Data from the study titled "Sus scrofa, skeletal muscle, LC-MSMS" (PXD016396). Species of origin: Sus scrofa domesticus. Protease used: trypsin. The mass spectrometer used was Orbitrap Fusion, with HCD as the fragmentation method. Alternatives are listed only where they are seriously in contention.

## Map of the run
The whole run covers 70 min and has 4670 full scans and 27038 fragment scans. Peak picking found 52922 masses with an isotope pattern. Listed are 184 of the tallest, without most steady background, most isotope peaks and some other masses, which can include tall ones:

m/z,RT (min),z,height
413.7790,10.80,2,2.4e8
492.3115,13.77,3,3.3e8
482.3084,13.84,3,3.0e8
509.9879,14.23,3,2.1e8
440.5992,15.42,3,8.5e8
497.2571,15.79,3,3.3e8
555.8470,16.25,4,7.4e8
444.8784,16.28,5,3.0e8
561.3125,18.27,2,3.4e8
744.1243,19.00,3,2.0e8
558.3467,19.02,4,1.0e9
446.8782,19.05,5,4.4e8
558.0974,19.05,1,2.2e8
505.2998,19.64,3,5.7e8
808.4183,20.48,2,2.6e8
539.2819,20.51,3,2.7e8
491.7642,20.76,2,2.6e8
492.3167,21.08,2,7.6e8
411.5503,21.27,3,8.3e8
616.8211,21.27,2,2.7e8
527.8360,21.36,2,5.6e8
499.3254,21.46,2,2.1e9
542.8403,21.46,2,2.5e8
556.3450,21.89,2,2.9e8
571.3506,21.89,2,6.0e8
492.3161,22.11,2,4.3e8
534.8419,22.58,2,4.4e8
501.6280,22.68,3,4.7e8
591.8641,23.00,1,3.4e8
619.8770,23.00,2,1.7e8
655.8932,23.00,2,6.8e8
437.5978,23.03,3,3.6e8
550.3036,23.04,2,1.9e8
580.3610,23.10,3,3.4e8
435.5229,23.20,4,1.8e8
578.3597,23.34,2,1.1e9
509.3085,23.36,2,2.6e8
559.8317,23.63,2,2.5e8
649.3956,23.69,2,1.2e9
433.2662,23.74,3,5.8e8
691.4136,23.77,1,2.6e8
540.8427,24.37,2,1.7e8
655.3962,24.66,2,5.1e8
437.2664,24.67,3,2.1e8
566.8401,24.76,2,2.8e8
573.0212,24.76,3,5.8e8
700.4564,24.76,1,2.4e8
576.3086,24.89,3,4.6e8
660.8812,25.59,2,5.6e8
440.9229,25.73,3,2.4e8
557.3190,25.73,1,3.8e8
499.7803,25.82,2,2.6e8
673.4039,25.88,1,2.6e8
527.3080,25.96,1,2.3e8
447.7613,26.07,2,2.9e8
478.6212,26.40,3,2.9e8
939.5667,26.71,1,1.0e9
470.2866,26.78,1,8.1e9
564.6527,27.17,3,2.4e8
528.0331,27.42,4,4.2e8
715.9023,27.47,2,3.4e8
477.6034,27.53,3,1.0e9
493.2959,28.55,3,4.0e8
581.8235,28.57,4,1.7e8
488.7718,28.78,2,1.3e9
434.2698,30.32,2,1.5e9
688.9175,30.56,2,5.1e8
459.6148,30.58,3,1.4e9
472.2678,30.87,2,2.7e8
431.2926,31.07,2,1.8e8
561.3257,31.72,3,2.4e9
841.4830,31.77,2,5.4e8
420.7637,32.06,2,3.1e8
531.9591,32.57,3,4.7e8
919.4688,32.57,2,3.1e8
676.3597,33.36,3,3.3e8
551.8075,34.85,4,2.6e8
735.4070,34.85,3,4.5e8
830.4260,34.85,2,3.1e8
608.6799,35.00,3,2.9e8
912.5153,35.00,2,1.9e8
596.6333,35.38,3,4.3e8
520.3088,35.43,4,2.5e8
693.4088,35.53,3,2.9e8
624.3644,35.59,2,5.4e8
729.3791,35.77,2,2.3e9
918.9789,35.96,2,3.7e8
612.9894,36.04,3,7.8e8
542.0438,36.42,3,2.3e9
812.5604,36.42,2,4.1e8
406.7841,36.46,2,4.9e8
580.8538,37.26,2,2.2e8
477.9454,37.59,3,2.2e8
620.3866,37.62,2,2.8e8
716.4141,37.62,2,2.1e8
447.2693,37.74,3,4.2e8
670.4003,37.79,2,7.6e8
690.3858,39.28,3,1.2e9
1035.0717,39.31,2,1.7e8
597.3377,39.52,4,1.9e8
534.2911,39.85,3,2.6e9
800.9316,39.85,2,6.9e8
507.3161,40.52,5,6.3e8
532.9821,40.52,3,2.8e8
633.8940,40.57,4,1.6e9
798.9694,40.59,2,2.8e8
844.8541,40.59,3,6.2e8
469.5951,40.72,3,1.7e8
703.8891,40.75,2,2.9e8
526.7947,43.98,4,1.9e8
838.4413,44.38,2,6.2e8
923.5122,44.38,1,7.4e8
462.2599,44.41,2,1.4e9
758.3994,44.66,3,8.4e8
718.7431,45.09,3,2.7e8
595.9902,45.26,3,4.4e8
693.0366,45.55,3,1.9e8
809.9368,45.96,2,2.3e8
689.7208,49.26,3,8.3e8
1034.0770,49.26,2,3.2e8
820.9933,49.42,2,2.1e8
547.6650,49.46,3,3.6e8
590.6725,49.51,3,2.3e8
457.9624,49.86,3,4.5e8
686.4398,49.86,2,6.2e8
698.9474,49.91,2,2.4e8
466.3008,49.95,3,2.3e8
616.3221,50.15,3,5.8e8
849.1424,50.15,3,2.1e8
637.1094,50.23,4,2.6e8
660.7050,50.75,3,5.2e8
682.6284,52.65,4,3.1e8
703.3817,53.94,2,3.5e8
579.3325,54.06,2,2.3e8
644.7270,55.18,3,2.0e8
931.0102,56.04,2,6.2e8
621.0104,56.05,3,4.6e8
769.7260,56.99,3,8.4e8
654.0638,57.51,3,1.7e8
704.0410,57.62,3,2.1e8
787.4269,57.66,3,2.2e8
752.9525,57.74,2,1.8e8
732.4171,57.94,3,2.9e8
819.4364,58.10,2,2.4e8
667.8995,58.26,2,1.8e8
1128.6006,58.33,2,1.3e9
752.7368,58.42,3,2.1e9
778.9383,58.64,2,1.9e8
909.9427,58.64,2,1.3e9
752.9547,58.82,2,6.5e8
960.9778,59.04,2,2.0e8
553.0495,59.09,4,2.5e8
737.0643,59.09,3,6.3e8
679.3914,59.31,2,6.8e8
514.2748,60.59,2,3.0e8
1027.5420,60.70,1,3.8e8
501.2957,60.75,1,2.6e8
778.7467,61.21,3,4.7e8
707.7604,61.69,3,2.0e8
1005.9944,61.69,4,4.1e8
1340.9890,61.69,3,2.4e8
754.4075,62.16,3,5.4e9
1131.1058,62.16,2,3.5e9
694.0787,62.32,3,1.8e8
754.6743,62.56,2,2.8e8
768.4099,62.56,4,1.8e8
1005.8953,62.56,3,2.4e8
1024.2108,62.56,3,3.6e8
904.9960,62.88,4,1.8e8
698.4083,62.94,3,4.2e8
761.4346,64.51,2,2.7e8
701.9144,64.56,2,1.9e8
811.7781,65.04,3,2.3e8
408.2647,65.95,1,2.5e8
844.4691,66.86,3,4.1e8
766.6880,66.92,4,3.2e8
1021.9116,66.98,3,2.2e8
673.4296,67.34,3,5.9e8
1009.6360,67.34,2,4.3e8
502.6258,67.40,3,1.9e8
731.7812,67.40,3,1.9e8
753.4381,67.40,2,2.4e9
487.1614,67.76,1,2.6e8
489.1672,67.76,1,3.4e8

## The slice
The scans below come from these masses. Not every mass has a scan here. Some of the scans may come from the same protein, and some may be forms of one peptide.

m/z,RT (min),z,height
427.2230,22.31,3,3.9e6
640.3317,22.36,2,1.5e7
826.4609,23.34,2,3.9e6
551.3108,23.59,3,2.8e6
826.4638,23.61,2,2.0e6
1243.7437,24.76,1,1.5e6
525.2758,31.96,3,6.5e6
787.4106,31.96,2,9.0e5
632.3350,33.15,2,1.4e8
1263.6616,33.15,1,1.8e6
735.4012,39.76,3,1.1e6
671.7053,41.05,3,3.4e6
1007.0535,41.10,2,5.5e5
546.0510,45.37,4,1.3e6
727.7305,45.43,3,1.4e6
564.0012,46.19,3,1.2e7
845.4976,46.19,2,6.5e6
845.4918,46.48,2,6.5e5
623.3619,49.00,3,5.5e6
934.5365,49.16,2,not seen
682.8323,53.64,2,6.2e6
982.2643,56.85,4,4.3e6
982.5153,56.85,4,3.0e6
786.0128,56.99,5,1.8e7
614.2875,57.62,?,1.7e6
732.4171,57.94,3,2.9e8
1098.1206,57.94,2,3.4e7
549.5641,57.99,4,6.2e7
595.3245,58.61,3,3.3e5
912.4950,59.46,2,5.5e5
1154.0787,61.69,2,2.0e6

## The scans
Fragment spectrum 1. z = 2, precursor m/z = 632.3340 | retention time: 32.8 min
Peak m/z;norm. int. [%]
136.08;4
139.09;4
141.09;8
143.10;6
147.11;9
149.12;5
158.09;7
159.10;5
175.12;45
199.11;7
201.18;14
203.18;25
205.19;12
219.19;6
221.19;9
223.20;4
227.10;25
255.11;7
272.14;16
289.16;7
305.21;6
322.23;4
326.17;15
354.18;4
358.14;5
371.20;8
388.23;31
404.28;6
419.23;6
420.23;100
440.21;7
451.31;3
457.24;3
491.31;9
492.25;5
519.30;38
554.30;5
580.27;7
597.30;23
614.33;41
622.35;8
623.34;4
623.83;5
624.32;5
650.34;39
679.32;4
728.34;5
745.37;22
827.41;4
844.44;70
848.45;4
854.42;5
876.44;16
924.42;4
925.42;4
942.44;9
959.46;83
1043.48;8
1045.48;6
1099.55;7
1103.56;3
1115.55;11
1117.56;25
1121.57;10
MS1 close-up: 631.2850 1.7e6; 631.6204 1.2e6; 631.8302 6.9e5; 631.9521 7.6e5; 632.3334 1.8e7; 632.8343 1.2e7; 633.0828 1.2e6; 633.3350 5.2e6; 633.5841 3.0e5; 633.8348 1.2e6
Annotation:
mz,ion
175.12,y1 +R
289.16,y2 +N
388.23,y3 +V
614.33,y5 +PE
745.37,y6 +M
844.44,y7 +V
519.30,b2 +(+304.21)-DV
650.34,b3 +M
876.44,b5 +PE
158.09,y1-NH3
272.14,y2-NH3
371.20,y3-NH3
597.30,y5-NH3
728.34,y6-NH3
827.41,y7-NH3
491.31,a2
622.35,a3
848.45,a5
623.83,parent-NH3 2+
199.11,int. PE-CO
227.10,int. PE
326.17,int. PEV
358.14,int. MPE
440.21,int. PEVN
Sequence: (+304.21)-DVMPEVNR, 99%

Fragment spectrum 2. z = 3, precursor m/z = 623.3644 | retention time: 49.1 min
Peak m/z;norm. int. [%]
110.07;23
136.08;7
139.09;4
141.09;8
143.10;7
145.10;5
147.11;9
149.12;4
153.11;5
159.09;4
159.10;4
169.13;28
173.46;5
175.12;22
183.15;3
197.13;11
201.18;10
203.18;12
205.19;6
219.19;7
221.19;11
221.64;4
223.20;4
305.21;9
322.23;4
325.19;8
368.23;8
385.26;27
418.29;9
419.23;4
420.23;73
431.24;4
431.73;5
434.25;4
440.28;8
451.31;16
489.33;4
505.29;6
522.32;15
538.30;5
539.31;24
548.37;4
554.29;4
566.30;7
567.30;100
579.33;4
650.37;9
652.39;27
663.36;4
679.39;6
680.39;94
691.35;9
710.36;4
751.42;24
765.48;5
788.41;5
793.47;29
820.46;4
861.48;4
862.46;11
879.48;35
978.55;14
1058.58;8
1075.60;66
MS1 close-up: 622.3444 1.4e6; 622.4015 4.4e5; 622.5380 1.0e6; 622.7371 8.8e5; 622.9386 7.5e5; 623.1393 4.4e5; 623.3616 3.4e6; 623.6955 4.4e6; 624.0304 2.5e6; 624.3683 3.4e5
Annotation:
mz,ion
175.12,y1 +R
385.26,y3 +PI
522.32,y4 +H
650.37,y5 +Q
751.42,y6 +T
879.48,y7 +Q
978.55,y8 +V
1075.60,y9 +P
567.30,b2 +(+304.21)-DF
680.39,b3 +L
793.47,b4 +I
368.23,y3-NH3
505.29,y4-NH3
861.48,y7-H2O
862.46,y7-NH3
431.24,y7-H2O 2+
431.73,y7-NH3 2+
1058.58,y9-NH3
539.31,a2
652.39,a3
765.48,a4
169.13,int. PV-CO
197.13,int. PV
325.19,int. PVQ
554.29,int. PVQTQ
691.35,int. PVQTQH
110.07,Imm-H
Sequence: (+304.21)-DFLIPVQTQHPIR, 90%

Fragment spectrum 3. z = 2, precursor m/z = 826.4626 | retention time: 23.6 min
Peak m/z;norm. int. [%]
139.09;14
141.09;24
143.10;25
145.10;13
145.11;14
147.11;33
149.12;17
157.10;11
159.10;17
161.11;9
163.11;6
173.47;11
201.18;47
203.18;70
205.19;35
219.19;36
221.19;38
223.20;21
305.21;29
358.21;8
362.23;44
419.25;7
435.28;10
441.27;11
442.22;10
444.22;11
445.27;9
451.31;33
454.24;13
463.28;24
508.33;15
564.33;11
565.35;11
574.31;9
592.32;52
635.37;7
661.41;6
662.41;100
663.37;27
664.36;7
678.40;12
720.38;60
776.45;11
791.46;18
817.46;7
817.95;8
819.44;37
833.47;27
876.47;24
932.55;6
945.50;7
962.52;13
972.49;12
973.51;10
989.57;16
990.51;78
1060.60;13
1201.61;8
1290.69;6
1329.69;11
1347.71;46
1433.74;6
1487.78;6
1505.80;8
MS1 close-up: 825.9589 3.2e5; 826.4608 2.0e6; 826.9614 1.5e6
Annotation:
mz,ion
451.31,y1 +K(+304.21)
508.33,y2 +G
565.35,y3 +G
662.41,y4 +P
776.45,y5 +N
833.47,y6 +G
932.55,y7 +V
989.57,y8 +G
1060.60,y9 +A
1290.69,y11 +TE
362.23,b1 +(+304.21)-G
463.28,b2 +T
592.32,b3 +E
663.37,b4 +A
720.38,b5 +G
819.44,b6 +V
876.47,b7 +G
990.51,b8 +N
1201.61,b11 +PGG
445.27,b2-H2O
574.31,b3-H2O
972.49,b8-H2O
435.28,a2
564.33,a3
791.46,a6
817.46,parent-H2O 2+
817.95,parent-NH3 2+
157.10,int. GV
Sequence: (+304.21)-GTEAGVGNPGGK(+304.21), 99%

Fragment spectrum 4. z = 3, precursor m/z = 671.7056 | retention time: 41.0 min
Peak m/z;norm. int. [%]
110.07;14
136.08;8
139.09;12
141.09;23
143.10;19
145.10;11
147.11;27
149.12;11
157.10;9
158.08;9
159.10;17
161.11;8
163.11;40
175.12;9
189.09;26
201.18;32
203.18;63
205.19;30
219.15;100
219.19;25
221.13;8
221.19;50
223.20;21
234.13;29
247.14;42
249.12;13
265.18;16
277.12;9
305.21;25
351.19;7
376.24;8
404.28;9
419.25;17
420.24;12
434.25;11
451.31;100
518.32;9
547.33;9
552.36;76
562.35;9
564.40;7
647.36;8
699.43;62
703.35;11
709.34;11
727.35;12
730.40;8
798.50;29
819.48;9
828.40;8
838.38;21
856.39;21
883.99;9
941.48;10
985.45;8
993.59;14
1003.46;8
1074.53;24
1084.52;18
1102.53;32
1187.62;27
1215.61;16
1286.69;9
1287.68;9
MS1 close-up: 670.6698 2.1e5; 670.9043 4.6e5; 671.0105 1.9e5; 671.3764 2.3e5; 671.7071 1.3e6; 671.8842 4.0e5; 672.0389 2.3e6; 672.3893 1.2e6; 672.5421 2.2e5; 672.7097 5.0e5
Annotation:
mz,ion
451.31,y1 +K(+304.21)
552.36,y2 +T
699.43,y3 +F
798.50,y4 +V
819.48,y12 2+
883.99,y13 2+ +E
247.14,b2 +VF
703.35,b6
1102.53,b10
1215.61,b11 +I
647.36,y9-NH3 2+
1084.52,b10-H2O
219.15,a2
1074.53,a10
1187.62,a11
Sequence: VFEGNRPTNSIVFTK(+304.21), 99%

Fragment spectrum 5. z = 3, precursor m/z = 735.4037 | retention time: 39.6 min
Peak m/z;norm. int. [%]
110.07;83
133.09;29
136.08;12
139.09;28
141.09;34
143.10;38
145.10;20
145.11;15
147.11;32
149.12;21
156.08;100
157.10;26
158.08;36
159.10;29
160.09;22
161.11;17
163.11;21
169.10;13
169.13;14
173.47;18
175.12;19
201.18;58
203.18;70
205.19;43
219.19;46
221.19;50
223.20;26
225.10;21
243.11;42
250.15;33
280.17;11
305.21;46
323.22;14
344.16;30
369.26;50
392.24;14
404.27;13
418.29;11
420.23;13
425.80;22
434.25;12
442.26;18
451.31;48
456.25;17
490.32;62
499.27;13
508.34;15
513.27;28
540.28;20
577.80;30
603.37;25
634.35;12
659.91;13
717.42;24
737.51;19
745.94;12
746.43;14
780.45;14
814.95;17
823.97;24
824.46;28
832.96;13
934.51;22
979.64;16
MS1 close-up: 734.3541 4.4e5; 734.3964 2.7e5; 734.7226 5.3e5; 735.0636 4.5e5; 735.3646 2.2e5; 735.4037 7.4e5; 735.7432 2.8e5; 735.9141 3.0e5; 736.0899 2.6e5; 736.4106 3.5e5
Annotation:
mz,ion
156.08,y1 +H
243.11,y2 +S
344.16,y3 +T
540.28,y5 +PV
737.51,b1 +(+304.21)-K(+304.21)
369.26,b1 2+
425.80,b2 2+ +I
979.64,b3 +E
490.32,b3 2+
603.37,b5 2+ +PE
659.91,b6 2+ +L
717.42,b7 2+ +D
745.94,b8 2+ +G
832.96,b10 2+ +SS
225.10,y2-H2O
780.45,b9-H2O 2+
823.97,b10-H2O 2+
824.46,b10-NH3 2+
110.07,Imm-H
746.43,b8 2+ iso1
Sequence: (+304.21)-K(+304.21)IEPELDGSSPVTSH, 99%

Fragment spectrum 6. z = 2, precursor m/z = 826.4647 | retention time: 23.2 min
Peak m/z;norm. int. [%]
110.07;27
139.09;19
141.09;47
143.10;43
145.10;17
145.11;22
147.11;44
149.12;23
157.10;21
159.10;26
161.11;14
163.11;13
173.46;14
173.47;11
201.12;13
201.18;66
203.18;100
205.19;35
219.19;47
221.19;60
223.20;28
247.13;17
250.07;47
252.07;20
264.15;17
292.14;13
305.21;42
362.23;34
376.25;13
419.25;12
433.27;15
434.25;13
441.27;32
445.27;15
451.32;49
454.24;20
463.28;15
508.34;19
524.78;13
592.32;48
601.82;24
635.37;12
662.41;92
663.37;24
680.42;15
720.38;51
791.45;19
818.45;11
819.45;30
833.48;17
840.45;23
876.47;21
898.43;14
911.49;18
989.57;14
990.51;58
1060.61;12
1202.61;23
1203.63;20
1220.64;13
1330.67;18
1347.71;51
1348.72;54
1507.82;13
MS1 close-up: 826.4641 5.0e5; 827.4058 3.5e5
The same precursor as scan 3 and at about the same time. Shared peaks include that scan's b7, b8, y1, y2, y4, y6, y8 and y9.
Annotation:
mz,ion
451.32,y1 +K(+304.21)
508.34,y2 +G
662.41,y4 +PG
833.48,y6 +GN
989.57,y8 +GV
1060.61,y9 +A
362.23,b1 +(+304.21)-G
463.28,b2 +T
592.32,b3 +E
663.37,b4 +A
720.38,b5 +G
819.45,b6 +V
876.47,b7 +G
990.51,b8 +N
445.27,b2-H2O
Sequence: (+304.21)-GTEAGVGNPGGK(+304.21), 99%

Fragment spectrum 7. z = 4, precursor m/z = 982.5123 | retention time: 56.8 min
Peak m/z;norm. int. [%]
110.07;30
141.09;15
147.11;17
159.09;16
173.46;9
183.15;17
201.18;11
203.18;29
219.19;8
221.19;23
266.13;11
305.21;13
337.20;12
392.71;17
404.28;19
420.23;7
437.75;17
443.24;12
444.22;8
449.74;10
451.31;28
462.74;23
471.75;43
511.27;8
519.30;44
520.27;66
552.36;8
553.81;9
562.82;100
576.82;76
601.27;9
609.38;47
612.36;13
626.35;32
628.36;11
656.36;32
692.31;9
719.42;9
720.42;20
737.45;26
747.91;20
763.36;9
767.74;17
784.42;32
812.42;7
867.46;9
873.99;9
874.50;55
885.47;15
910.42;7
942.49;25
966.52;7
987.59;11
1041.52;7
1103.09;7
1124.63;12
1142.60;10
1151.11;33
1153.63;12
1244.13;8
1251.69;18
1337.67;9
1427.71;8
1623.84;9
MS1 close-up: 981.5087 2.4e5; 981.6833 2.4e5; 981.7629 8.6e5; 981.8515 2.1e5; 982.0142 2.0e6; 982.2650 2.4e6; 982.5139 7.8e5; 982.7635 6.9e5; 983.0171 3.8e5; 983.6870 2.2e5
Annotation:
mz,ion
451.31,y1 +K(+304.21)
552.36,y2 +T
609.38,y3 +G
737.45,y4 +Q
874.50,y5 +H
437.75,y5 2+
987.59,y6 +I
966.52,y14 2+
1151.11,y18 2+
767.74,y18 3+
1244.13,y20 2+ +GE
404.28,b1 +(+304.21)-V
519.30,b2 +D
656.36,b3 +H
784.42,b4 +Q
392.71,b4 2+
885.47,b5 +T
443.24,b5 2+
942.49,b6 +G
471.75,b6 2+
520.27,b7 2+ +P
576.82,b8 2+ +I
1251.69,b9 +V
626.35,b9 2+
747.91,b11 2+ +WG
1623.84,b12 +E
812.42,b12 2+
720.42,y4-NH3
1142.60,y18-NH3 2+
867.46,b5-H2O
462.74,b6-H2O 2+
511.27,b7-H2O 2+
628.36,a3
266.13,int. HQ
110.07,Imm-H
159.09,Imm-W
Sequence: (+304.21)-VDHQTGPIVWGEPGTNGQHAFYQLIHQGTK(+304.21) at M+3, 85%; alternatively (+304.21)-VDHQTGPIVWGEPGTN(+0.98)GQHAFYQLIHQGTK(+304.21) at M+2, 10%
The 1 Da shift has two readings: isotope or deamidation.

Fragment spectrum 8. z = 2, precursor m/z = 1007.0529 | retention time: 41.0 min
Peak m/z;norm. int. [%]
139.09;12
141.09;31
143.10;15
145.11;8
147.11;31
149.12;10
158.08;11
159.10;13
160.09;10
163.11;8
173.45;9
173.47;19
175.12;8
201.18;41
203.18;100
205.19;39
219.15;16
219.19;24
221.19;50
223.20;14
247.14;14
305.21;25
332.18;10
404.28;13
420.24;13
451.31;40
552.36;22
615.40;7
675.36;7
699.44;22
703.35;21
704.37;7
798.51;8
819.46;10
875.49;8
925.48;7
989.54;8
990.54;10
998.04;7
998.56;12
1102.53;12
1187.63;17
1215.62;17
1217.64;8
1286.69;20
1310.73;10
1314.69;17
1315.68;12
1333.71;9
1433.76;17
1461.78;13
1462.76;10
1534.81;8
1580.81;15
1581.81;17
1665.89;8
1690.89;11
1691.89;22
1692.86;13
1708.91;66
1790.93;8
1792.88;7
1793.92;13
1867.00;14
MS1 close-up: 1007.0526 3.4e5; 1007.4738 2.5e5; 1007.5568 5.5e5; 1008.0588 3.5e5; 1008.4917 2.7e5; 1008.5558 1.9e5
The same neutral mass as scan 4, in a different charge state and at about the same time. The peaks in common include scan 4's b6, b10, b11, y1, y2, y3, y4 and y12 2+.
Annotation:
mz,ion
451.31,y1 +K(+304.21)
552.36,y2 +T
699.44,y3 +F
798.51,y4 +V
819.46,y12 2+
247.14,b2 +VF
703.35,b6
1102.53,b10
1215.62,b11 +I
1314.69,b12 +V
875.49,y13-NH3 2+
219.15,a2
675.36,a6
1286.69,a12
998.04,parent-H2O 2+
998.56,parent-NH3 2+
Sequence: VFEGNRPTNSIVFTK(+304.21), 99%

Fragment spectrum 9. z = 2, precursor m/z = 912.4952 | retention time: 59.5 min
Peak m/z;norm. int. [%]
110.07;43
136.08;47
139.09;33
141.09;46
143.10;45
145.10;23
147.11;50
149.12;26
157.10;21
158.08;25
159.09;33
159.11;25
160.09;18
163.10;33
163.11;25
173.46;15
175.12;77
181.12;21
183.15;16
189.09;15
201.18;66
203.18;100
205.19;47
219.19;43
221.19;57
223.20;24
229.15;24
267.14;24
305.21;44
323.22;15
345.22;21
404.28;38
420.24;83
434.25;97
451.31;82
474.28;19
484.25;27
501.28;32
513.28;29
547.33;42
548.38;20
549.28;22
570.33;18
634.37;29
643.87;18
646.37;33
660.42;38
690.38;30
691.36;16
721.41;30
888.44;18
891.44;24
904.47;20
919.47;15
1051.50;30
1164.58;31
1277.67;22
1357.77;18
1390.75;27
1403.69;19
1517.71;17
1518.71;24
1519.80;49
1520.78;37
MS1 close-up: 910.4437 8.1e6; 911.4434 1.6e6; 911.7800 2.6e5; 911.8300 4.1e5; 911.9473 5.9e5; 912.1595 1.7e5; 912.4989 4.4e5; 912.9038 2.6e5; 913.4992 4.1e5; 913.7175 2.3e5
Annotation:
mz,ion
175.12,y1 +R
501.28,y4 +PQT
888.44,y7 +NC(+57.02)L
1051.50,y8 +Y
1164.58,y9 +L
1277.67,y10 +L
1390.75,y11 +L
434.25,b1 +(+304.21)-E
547.33,b2 +L
660.42,b3 +L
484.25,y4-NH3
136.08,Imm-Y
Sequence: (+304.21)-ELLLYNC(+57.02)LPQTR, 99%

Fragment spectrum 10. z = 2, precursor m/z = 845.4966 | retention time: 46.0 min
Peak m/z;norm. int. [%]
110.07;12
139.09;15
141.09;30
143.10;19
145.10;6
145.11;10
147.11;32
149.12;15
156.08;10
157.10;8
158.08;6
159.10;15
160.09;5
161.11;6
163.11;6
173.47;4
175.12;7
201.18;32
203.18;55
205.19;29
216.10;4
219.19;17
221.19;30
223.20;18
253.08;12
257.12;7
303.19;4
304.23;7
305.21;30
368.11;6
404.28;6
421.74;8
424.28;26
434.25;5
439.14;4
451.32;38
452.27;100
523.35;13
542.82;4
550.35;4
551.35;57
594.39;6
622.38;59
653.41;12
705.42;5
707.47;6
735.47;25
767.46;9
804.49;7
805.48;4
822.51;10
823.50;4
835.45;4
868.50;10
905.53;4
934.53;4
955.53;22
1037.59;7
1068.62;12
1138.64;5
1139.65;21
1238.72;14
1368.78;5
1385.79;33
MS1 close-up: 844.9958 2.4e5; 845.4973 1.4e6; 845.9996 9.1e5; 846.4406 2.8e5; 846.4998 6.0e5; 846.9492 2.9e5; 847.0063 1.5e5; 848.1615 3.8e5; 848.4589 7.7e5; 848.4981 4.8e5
Annotation:
mz,ion
451.32,y1 +K(+304.21)
653.41,y3 +TT
767.46,y4 +N
868.50,y5 +T
955.53,y6 +S
1068.62,y7 +L
1139.65,y8 +A
1238.72,y9 +V
452.27,b1 +(+304.21)-F
551.35,b2 +V
622.38,b3 +A
735.47,b4 +L
822.51,b5 +S
1037.59,b7 +TN
1138.64,b8 +T
804.49,b5-H2O
905.53,b6-H2O
424.28,a1
523.35,a2
594.39,a3
707.47,a4
216.10,int. TN
Sequence: (+304.21)-FVALSTNTTK(+304.21), 99%

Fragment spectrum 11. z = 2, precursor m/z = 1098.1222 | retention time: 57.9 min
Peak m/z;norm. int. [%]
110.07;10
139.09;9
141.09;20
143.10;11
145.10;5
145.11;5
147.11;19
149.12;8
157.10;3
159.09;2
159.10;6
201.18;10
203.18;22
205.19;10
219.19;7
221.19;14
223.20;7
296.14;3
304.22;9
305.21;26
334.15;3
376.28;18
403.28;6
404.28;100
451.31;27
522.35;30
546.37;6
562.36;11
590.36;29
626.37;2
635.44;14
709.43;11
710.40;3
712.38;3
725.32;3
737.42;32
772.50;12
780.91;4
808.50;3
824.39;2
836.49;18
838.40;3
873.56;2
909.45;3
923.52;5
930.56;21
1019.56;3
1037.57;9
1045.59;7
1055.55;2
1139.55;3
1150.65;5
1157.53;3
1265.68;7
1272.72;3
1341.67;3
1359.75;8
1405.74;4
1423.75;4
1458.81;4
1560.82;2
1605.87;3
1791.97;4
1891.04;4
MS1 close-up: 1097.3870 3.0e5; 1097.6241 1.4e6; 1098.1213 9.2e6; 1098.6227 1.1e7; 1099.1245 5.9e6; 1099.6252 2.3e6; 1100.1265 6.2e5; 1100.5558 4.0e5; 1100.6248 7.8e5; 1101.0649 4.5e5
Annotation:
mz,ion
451.31,y1 +K(+304.21)
522.35,y2 +A
635.44,y3 +I
772.50,y4 +H
873.56,y5 +T
930.56,y6 +G
1045.59,y7 +D
1272.72,y9 +NI
1359.75,y10 +S
1458.81,y11 +V
1605.87,y12 +F
1791.97,y13 +W
404.28,b1 +(+304.21)-V
590.36,b2 +W
737.42,b3 +F
836.49,b4 +V
923.52,b5 +S
1037.57,b6 +N
1150.65,b7 +I
1265.68,b8 +D
1423.75,b10 +GT
1560.82,b11 +H
780.91,b11 2+
1019.56,b6-H2O
1405.74,b10-H2O
376.28,a1
562.36,a2
709.43,a3
808.50,a4
296.14,int. GTH
334.15,int. WF
110.07,Imm-H
159.09,Imm-W
Sequence: (+304.21)-VWFVSNIDGTHIAK(+304.21), 99%

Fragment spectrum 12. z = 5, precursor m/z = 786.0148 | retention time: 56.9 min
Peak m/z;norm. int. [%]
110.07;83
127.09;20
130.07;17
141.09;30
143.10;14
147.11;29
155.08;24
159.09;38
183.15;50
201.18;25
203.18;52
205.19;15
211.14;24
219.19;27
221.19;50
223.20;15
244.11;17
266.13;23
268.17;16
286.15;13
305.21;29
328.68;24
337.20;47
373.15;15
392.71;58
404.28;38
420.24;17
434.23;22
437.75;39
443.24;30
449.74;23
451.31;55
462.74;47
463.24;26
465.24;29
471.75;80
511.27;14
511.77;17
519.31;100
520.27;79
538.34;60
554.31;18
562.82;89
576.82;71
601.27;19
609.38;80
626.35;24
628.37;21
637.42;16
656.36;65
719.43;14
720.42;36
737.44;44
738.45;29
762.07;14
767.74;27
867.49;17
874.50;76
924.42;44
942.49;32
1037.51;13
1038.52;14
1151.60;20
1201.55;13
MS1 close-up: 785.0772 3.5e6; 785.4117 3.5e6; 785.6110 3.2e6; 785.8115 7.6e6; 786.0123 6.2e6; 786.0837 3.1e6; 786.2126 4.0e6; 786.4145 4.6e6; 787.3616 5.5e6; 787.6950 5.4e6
Annotation:
mz,ion
451.31,y1 +K(+304.21)
609.38,y3 +GT
737.44,y4 +Q
874.50,y5 +H
437.75,y5 2+
767.74,y18 3+
404.28,b1 +(+304.21)-V
519.31,b2 +D
656.36,b3 +H
328.68,b3 2+
392.71,b4 2+ +Q
443.24,b5 2+ +T
942.49,b6 +G
471.75,b6 2+
520.27,b7 2+ +P
576.82,b8 2+ +I
626.35,b9 2+ +V
719.43,y4-H2O
720.42,y4-NH3
434.23,b5-H2O 2+
462.74,b6-H2O 2+
463.24,b6-NH3 2+
511.27,b7-H2O 2+
511.77,b7-NH3 2+
628.37,a3
127.09,int. GP-CO
155.08,int. GP
183.15,int. PI-CO
211.14,int. PI
244.11,int. WG
266.13,int. HQ
268.17,int. GPI
286.15,int. VW
373.15,int. WGE
110.07,Imm-H
159.09,Imm-W
Sequence: (+304.21)-VDHQTGPIVWGEPGTNGQHAFYQLIHQGTK(+304.21) at M+2, 50%; alternatively (+304.21)-VDHQTGPIVWGEPGTN(+0.98)GQHAFYQLIHQGTK(+304.21) at M+1, 35%
The 1 Da shift has two readings: isotope or deamidation.

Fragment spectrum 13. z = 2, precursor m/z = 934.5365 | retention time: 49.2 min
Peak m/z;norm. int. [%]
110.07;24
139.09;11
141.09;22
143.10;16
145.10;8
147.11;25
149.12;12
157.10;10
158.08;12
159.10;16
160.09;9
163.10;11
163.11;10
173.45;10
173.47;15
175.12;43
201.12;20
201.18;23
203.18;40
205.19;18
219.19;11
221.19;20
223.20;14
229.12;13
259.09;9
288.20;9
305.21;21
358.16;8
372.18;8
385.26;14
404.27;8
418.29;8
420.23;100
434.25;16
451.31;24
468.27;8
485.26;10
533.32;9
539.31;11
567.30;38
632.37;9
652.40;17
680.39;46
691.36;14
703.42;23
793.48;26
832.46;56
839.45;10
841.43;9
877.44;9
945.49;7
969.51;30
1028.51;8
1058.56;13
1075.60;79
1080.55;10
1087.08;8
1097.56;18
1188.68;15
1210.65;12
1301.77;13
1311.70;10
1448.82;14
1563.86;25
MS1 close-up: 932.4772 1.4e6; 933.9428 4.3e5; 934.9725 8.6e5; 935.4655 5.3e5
The same neutral mass as scan 2, in a different charge state and at about the same time. Recurring here: scan 2's b2, b3, b4, y1, y3 and y9.
Annotation:
mz,ion
175.12,y1 +R
288.20,y2 +I
385.26,y3 +P
1075.60,y9
1188.68,y10 +I
1301.77,y11 +L
1448.82,y12 +F
420.23,b1 +(+304.21)-D
567.30,b2 +F
680.39,b3 +L
793.48,b4 +I
1058.56,y9-NH3
1563.86,b11-NH3
539.31,a2
652.40,a3
110.07,Imm-H
Sequence: (+304.21)-DFLIPVQTQHPIR, 99%

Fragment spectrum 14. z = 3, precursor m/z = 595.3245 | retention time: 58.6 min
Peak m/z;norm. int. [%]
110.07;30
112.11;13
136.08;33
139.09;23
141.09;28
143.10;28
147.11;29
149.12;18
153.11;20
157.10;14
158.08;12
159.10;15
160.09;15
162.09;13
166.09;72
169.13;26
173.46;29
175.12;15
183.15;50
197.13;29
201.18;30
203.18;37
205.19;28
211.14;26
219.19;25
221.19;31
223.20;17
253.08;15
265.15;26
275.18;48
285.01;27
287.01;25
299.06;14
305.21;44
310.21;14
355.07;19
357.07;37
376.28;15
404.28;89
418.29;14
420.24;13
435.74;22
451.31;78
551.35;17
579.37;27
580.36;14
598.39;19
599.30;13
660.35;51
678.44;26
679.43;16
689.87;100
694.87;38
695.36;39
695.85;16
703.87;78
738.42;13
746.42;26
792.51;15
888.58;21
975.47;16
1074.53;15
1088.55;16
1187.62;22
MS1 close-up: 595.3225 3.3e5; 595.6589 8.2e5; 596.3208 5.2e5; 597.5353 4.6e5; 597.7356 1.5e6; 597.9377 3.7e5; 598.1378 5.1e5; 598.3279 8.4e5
Annotation:
mz,ion
166.09,y1 +F
265.15,y2 +V
404.28,b1 +(+304.21)-V
551.35,b2 +F
660.35,b9 2+
703.87,b10 2+ +S
694.87,b10-H2O 2+
695.36,b10-NH3 2+
376.28,a1
Sequence: (+304.21)-VFEGNRPTNSIVF, 99%

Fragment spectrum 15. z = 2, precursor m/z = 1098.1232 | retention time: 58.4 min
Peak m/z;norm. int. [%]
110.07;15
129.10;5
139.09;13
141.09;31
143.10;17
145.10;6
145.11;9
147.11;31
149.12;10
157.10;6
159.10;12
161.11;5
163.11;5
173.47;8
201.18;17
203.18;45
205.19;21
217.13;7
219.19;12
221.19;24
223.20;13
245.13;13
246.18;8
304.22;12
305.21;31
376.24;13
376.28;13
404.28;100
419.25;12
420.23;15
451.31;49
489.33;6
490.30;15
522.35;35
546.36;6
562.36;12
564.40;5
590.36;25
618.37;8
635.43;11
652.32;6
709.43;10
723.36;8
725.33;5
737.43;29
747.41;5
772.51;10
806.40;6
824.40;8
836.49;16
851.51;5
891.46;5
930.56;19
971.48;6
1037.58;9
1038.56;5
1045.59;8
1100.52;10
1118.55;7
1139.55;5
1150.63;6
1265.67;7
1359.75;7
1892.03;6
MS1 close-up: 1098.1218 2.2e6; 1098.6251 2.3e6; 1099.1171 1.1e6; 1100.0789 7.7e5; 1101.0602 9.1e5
Same precursor as scan 11 and at about the same time. The peaks in common include that scan's b8, y1, y2, y3, y4, y6, y7 and y10.
Annotation:
mz,ion
451.31,y1 +K(+304.21)
522.35,y2 +A
635.43,y3 +I
772.51,y4 +H
930.56,y6 +GT
1045.59,y7 +D
1359.75,y10 +SNI
404.28,b1 +(+304.21)-V
590.36,b2 +W
737.43,b3 +F
836.49,b4 +V
1037.58,b6 +SN
1150.63,b7 +I
1265.67,b8 +D
376.28,a1
562.36,a2
709.43,a3
110.07,Imm-H
Sequence: (+304.21)-VWFVSNIDGTHIAK(+304.21), 99%

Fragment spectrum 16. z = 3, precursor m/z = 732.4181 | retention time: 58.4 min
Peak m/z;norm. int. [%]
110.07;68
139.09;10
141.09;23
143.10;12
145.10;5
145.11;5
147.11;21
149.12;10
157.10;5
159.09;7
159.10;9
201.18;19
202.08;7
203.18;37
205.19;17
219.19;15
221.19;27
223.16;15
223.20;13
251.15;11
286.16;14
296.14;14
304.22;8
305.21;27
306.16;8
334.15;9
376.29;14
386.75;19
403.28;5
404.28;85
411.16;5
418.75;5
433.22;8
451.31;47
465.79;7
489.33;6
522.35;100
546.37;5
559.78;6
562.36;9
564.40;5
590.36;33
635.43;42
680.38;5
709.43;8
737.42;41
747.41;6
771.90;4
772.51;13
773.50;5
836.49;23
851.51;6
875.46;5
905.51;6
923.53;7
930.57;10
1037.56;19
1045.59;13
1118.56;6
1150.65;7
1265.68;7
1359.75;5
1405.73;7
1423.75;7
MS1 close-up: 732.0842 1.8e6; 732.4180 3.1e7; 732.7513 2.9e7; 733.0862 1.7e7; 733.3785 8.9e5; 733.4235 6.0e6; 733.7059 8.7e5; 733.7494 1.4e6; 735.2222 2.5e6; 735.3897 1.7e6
The same neutral mass as scan 15, at another charge and at about the same time. The peaks in common include scan 15's b8, y1, y2, y3, y4, y6, y7 and y10.
Annotation:
mz,ion
451.31,y1 +K(+304.21)
522.35,y2 +A
635.43,y3 +I
772.51,y4 +H
386.75,y4 2+
930.57,y6 +GT
465.79,y6 2+
1045.59,y7 +D
1359.75,y10 +SNI
680.38,y10 2+
404.28,b1 +(+304.21)-V
590.36,b2 +W
737.42,b3 +F
836.49,b4 +V
923.53,b5 +S
1037.56,b6 +N
1150.65,b7 +I
1265.68,b8 +D
1423.75,b10 +GT
905.51,b5-H2O
1405.73,b10-H2O
771.90,b11-H2O 2+
376.29,a1
562.36,a2
709.43,a3
202.08,int. SN
223.16,int. HI-CO
251.15,int. HI
296.14,int. GTH
306.16,int. WF-CO
334.15,int. WF
411.16,int. DGTH
433.22,int. WFV
110.07,Imm-H
159.09,Imm-W
Sequence: (+304.21)-VWFVSNIDGTHIAK(+304.21), 99%

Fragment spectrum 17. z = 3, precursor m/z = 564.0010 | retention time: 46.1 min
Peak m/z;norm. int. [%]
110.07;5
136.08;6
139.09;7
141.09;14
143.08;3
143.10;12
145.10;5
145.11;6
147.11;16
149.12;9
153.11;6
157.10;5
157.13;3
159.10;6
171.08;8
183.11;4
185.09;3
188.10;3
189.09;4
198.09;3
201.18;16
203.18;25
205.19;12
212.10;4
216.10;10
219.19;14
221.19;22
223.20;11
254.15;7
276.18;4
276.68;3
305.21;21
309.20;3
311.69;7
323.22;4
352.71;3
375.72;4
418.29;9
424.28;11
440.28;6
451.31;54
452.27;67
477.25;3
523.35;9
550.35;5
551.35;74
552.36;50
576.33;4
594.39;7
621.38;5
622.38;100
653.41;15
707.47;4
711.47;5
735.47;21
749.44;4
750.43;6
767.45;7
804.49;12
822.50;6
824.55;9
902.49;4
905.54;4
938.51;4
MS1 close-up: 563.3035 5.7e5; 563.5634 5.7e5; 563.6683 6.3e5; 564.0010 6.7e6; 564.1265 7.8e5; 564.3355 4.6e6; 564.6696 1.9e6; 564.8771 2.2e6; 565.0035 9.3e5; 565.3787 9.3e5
The same neutral mass as scan 10, in a different charge state and at about the same time. The peaks in common include scan 10's b1, b2, b3, b4, b5, y1, y3 and y4.
Annotation:
mz,ion
451.31,y1 +K(+304.21)
552.36,y2 +T
276.68,y2 2+
653.41,y3 +T
767.45,y4 +N
452.27,b1 +(+304.21)-F
551.35,b2 +V
622.38,b3 +A
735.47,b4 +L
822.50,b5 +S
749.44,y4-H2O
750.43,y4-NH3
375.72,y4-NH3 2+
938.51,y6-NH3
804.49,b5-H2O
905.54,b6-H2O
424.28,a1
523.35,a2
594.39,a3
707.47,a4
171.08,int. ST-H2O
188.10,int. TN-CO
189.09,int. ST
198.09,int. TN-H2O
216.10,int. TN
Sequence: (+304.21)-FVALSTNTTK(+304.21), 99%

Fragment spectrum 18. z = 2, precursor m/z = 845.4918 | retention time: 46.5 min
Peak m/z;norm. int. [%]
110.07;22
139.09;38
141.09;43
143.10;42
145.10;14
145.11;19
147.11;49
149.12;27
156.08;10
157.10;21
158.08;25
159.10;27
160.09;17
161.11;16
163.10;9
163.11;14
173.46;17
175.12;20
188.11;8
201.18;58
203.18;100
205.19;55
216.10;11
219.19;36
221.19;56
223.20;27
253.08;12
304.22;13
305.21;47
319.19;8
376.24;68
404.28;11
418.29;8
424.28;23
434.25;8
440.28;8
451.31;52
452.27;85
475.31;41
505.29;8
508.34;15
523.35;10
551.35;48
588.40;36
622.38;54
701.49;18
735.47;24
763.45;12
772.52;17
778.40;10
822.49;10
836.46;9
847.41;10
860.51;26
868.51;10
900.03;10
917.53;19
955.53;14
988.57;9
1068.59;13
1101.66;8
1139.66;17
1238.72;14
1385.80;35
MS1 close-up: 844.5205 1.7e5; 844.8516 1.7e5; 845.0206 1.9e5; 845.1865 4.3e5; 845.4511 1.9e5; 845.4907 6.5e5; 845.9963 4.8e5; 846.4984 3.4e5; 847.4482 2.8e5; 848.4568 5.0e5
The same precursor as scan 10 and at about the same time. The peaks in common include scan 10's b3, b4, b5, y1, y5, y6, y8 and y9.
Annotation:
mz,ion
451.31,y1 +K(+304.21)
868.51,y5
955.53,y6 +S
1068.59,y7 +L
1139.66,y8 +A
1238.72,y9 +V
452.27,b1 +(+304.21)-F
551.35,b2 +V
622.38,b3 +A
735.47,b4 +L
822.49,b5 +S
424.28,a1
523.35,a2
Sequence: (+304.21)-FVALSTNTTK(+304.21), 90%

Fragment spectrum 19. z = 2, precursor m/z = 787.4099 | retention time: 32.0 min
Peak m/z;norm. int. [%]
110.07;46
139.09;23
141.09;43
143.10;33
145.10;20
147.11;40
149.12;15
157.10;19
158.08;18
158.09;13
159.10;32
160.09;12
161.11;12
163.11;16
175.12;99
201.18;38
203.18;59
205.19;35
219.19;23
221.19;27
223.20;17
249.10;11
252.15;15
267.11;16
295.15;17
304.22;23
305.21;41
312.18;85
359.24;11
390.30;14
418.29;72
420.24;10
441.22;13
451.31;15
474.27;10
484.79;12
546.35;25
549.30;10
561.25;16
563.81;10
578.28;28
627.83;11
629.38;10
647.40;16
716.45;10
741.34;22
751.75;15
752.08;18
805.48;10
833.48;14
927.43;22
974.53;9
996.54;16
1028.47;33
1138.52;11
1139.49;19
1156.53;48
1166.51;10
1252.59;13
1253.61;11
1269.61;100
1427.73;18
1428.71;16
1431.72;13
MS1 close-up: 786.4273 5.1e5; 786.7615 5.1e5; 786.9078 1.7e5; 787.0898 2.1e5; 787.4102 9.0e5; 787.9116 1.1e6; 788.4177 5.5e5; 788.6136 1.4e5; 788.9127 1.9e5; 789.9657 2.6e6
Annotation:
mz,ion
175.12,y1 +R
312.18,y2 +H
441.22,y3 +E
578.28,y4 +H
741.34,y5 +Y
927.43,y6 +W
1028.47,y7 +T
1156.53,y8 +Q
418.29,b1 +(+304.21)-L
546.35,b2 +Q
647.40,b3 +T
833.48,b4 +W
996.54,b5 +Y
158.09,y1-NH3
295.15,y2-NH3
561.25,y4-NH3
1138.52,y8-H2O
1139.49,y8-NH3
390.30,a1
805.48,a4
249.10,int. HE-H2O
267.11,int. HE
110.07,Imm-H
Sequence: (+304.21)-LQTWYHEHR, 99%

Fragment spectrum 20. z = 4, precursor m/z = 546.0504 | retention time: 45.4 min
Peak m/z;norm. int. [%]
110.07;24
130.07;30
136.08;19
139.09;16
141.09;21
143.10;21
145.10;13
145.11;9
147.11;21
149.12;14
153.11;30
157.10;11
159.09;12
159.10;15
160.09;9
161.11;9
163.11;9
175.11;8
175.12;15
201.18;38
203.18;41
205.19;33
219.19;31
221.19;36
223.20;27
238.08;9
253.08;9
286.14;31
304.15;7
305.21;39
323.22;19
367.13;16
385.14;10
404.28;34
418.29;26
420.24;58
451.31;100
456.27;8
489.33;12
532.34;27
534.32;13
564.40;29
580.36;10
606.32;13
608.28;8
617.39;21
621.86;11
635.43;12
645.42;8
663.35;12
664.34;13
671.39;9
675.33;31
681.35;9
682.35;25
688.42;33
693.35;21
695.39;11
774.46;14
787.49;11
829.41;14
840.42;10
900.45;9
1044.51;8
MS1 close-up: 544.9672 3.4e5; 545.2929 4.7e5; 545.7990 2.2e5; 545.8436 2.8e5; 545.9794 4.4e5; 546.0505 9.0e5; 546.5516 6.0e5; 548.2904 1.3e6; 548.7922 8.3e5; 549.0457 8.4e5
Annotation:
mz,ion
451.31,y1 +K(+304.21)
580.36,y2 +E
695.39,y3 +D
621.86,y5 2+ +DK(+304.21)
671.39,y6 2+ +V
420.24,b1 +(+304.21)-D
606.32,b2 +W
693.35,b3 +S
840.42,b4 +F
675.33,b3-H2O
159.09,Imm-W
Sequence: (+304.21)-DWSFVDK(+304.21)DEK(+304.21), 99%

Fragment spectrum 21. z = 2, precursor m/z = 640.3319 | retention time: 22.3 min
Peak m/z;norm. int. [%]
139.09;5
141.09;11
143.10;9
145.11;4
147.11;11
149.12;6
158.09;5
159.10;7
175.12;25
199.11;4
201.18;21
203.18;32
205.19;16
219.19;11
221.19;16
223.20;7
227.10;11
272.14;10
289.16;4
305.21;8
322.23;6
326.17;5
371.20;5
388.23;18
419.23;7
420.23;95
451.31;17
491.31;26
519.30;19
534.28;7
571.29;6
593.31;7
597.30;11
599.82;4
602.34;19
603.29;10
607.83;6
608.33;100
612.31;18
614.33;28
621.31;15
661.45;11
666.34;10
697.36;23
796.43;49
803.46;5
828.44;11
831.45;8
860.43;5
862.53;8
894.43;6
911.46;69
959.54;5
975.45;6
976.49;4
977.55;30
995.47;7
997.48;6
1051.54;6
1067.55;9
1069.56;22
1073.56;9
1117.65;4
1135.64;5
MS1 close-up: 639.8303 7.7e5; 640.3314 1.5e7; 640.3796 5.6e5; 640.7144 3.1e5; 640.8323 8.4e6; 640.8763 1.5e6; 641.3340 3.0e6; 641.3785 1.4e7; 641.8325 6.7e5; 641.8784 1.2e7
Compared with scan 1, this peptide measures about 16.00 Da heavier. Shared peaks include that scan's b2, y1, y2, y3 and y5. Shifted by that mass: scan 1's b3 to 666.34, y7 to 860.43.
Annotation:
mz,ion
175.12,y1 +R
289.16,y2 +N
388.23,y3 +V
614.33,y5 +PE
860.43,y7 +VM(+15.99)
420.23,b1 +(+304.21)-D
519.30,b2 +V
666.34,b3 +M(+15.99)
158.09,y1-NH3
272.14,y2-NH3
371.20,y3-NH3
597.30,y5-NH3
697.36,y6-CH4SO
796.43,y7-CH4SO
602.34,b3-CH4SO
828.44,b5-CH4SO
491.31,a2
608.33,parent-CH4SO 2+
326.17,int. PEV
Sequence: (+304.21)-DVM(+15.99)PEVNR, 99%

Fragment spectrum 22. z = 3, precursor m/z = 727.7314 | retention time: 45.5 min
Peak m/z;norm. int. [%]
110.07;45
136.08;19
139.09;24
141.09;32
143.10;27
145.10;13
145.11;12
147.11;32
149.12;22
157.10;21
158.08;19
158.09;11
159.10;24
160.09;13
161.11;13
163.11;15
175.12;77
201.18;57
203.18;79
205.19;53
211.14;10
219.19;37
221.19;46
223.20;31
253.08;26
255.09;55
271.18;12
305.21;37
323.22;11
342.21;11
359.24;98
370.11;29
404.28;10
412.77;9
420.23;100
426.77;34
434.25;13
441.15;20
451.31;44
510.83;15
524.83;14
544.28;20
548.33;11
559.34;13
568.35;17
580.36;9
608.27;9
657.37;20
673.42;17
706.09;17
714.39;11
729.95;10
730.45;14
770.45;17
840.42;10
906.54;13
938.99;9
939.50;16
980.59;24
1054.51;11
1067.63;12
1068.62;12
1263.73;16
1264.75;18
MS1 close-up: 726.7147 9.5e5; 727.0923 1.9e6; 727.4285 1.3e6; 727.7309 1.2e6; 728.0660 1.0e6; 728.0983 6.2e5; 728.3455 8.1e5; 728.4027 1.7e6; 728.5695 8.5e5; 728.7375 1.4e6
Same neutral mass as scan 20, in a different charge state and at about the same time. Recurring here: scan 20's b1, b4, y1 and y2.
Annotation:
mz,ion
451.31,y1 +K(+304.21)
580.36,y2 +E
420.23,b1 +(+304.21)-D
840.42,b4 +WSF
939.50,b5 +V
1054.51,b6 +D
Sequence: (+304.21)-DWSFVDK(+304.21)DEK(+304.21), 90%

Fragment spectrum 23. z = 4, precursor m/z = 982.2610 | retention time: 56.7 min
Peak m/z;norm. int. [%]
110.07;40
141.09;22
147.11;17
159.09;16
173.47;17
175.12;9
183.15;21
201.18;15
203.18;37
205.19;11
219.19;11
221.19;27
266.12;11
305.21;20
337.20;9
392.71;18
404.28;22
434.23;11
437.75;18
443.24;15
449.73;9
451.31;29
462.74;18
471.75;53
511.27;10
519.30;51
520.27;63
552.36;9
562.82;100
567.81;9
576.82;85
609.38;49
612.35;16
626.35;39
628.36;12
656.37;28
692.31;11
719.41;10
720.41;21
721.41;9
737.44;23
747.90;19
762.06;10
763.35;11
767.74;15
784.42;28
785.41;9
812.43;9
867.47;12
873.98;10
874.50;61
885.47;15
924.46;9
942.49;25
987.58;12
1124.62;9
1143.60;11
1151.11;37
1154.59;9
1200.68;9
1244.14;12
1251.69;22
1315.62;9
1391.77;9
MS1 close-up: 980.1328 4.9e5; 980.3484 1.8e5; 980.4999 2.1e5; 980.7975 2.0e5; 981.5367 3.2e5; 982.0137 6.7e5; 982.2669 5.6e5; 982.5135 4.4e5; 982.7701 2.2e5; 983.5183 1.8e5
Annotation:
mz,ion
451.31,y1 +K(+304.21)
552.36,y2 +T
609.38,y3 +G
737.44,y4 +Q
874.50,y5 +H
437.75,y5 2+
987.58,y6 +I
1391.77,y9 +YQL
873.98,y12 2+ +HAF
1151.11,y18 2+
767.74,y18 3+
1244.14,y20 2+ +GE
404.28,b1 +(+304.21)-V
519.30,b2 +D
656.37,b3 +H
784.42,b4 +Q
392.71,b4 2+
885.47,b5 +T
443.24,b5 2+
942.49,b6 +G
471.75,b6 2+
520.27,b7 2+ +P
576.82,b8 2+ +I
1251.69,b9 +V
626.35,b9 2+
747.90,b11 2+ +WG
812.43,b12 2+ +E
720.41,y4-NH3
867.47,b5-H2O
434.23,b5-H2O 2+
462.74,b6-H2O 2+
511.27,b7-H2O 2+
567.81,b8-H2O 2+
628.36,a3
266.12,int. HQ
110.07,Imm-H
159.09,Imm-W
Sequence: (+304.21)-VDHQTGPIVWGEPGTNGQHAFYQLIHQGTK(+304.21) at M+2, 90%; alternatively (+304.21)-VDHQTGPIVWGEPGTN(+0.98)GQHAFYQLIHQGTK(+304.21) at M+1, 10%
The 1 Da shift has two readings: isotope or deamidation.

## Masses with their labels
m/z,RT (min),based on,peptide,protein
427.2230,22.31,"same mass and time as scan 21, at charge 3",(+304.21)-DVM(+15.99)PEVNR,GPI
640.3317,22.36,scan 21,(+304.21)-DVM(+15.99)PEVNR,GPI
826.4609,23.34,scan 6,(+304.21)-GTEAGVGNPGGK(+304.21),CAPN3
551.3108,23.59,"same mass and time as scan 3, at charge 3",(+304.21)-GTEAGVGNPGGK(+304.21),CAPN3
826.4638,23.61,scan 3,(+304.21)-GTEAGVGNPGGK(+304.21),CAPN3
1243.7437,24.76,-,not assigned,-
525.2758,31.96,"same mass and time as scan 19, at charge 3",(+304.21)-LQTWYHEHR,GPI
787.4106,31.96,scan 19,(+304.21)-LQTWYHEHR,GPI
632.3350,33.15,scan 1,(+304.21)-DVMPEVNR,GPI
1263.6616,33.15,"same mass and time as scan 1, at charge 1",(+304.21)-DVMPEVNR,GPI
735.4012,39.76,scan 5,(+304.21)-K(+304.21)IEPELDGSSPVTSH,GPI
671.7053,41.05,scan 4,VFEGNRPTNSIVFTK(+304.21),GPI
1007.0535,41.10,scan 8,VFEGNRPTNSIVFTK(+304.21),GPI
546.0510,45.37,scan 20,(+304.21)-DWSFVDK(+304.21)DEK(+304.21),CAPN3
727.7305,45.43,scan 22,(+304.21)-DWSFVDK(+304.21)DEK(+304.21),CAPN3
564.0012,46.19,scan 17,(+304.21)-FVALSTNTTK(+304.21),GPI
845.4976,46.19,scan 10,(+304.21)-FVALSTNTTK(+304.21),GPI
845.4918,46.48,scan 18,(+304.21)-FVALSTNTTK(+304.21),GPI
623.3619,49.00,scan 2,(+304.21)-DFLIPVQTQHPIR,GPI
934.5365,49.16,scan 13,(+304.21)-DFLIPVQTQHPIR,GPI
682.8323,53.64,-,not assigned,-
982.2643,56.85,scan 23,(+304.21)-VDHQTGPIVWGEPGTNGQHAFYQLIHQGTK(+304.21) at M+2,GPI
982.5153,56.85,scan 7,(+304.21)-VDHQTGPIVWGEPGTNGQHAFYQLIHQGTK(+304.21) at M+3,GPI
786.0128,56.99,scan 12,(+304.21)-VDHQTGPIVWGEPGTNGQHAFYQLIHQGTK(+304.21) at M+2 (uncertain),GPI
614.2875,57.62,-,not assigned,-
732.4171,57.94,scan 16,(+304.21)-VWFVSNIDGTHIAK(+304.21),GPI
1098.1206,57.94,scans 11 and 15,(+304.21)-VWFVSNIDGTHIAK(+304.21),GPI
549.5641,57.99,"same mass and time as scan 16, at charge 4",(+304.21)-VWFVSNIDGTHIAK(+304.21),GPI
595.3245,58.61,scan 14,(+304.21)-VFEGNRPTNSIVF,GPI
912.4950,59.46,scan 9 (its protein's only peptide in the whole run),(+304.21)-ELLLYNC(+57.02)LPQTR,SNTA1 (rests on one peptide)
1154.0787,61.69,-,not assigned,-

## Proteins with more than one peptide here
- Scans 1, 2, 4, 5, 7, 8, 10, 11, 12, 13, 14, 15, 16, 17, 18, 19, 21 and 23: 9 peptides of Glucose-6-phosphate isomerase (GPI, P08059). These scans cover residues 13-21, 117-124, 181-194, 243-252, 371-400, 405-417, 467-481 and 524-538 of its 558 residues.
- Scans 3, 6, 20 and 22: 2 peptides of Calpain-3 (CAPN3, P43368). These scans cover residues 30-41 and 375-384 of its 821 residues.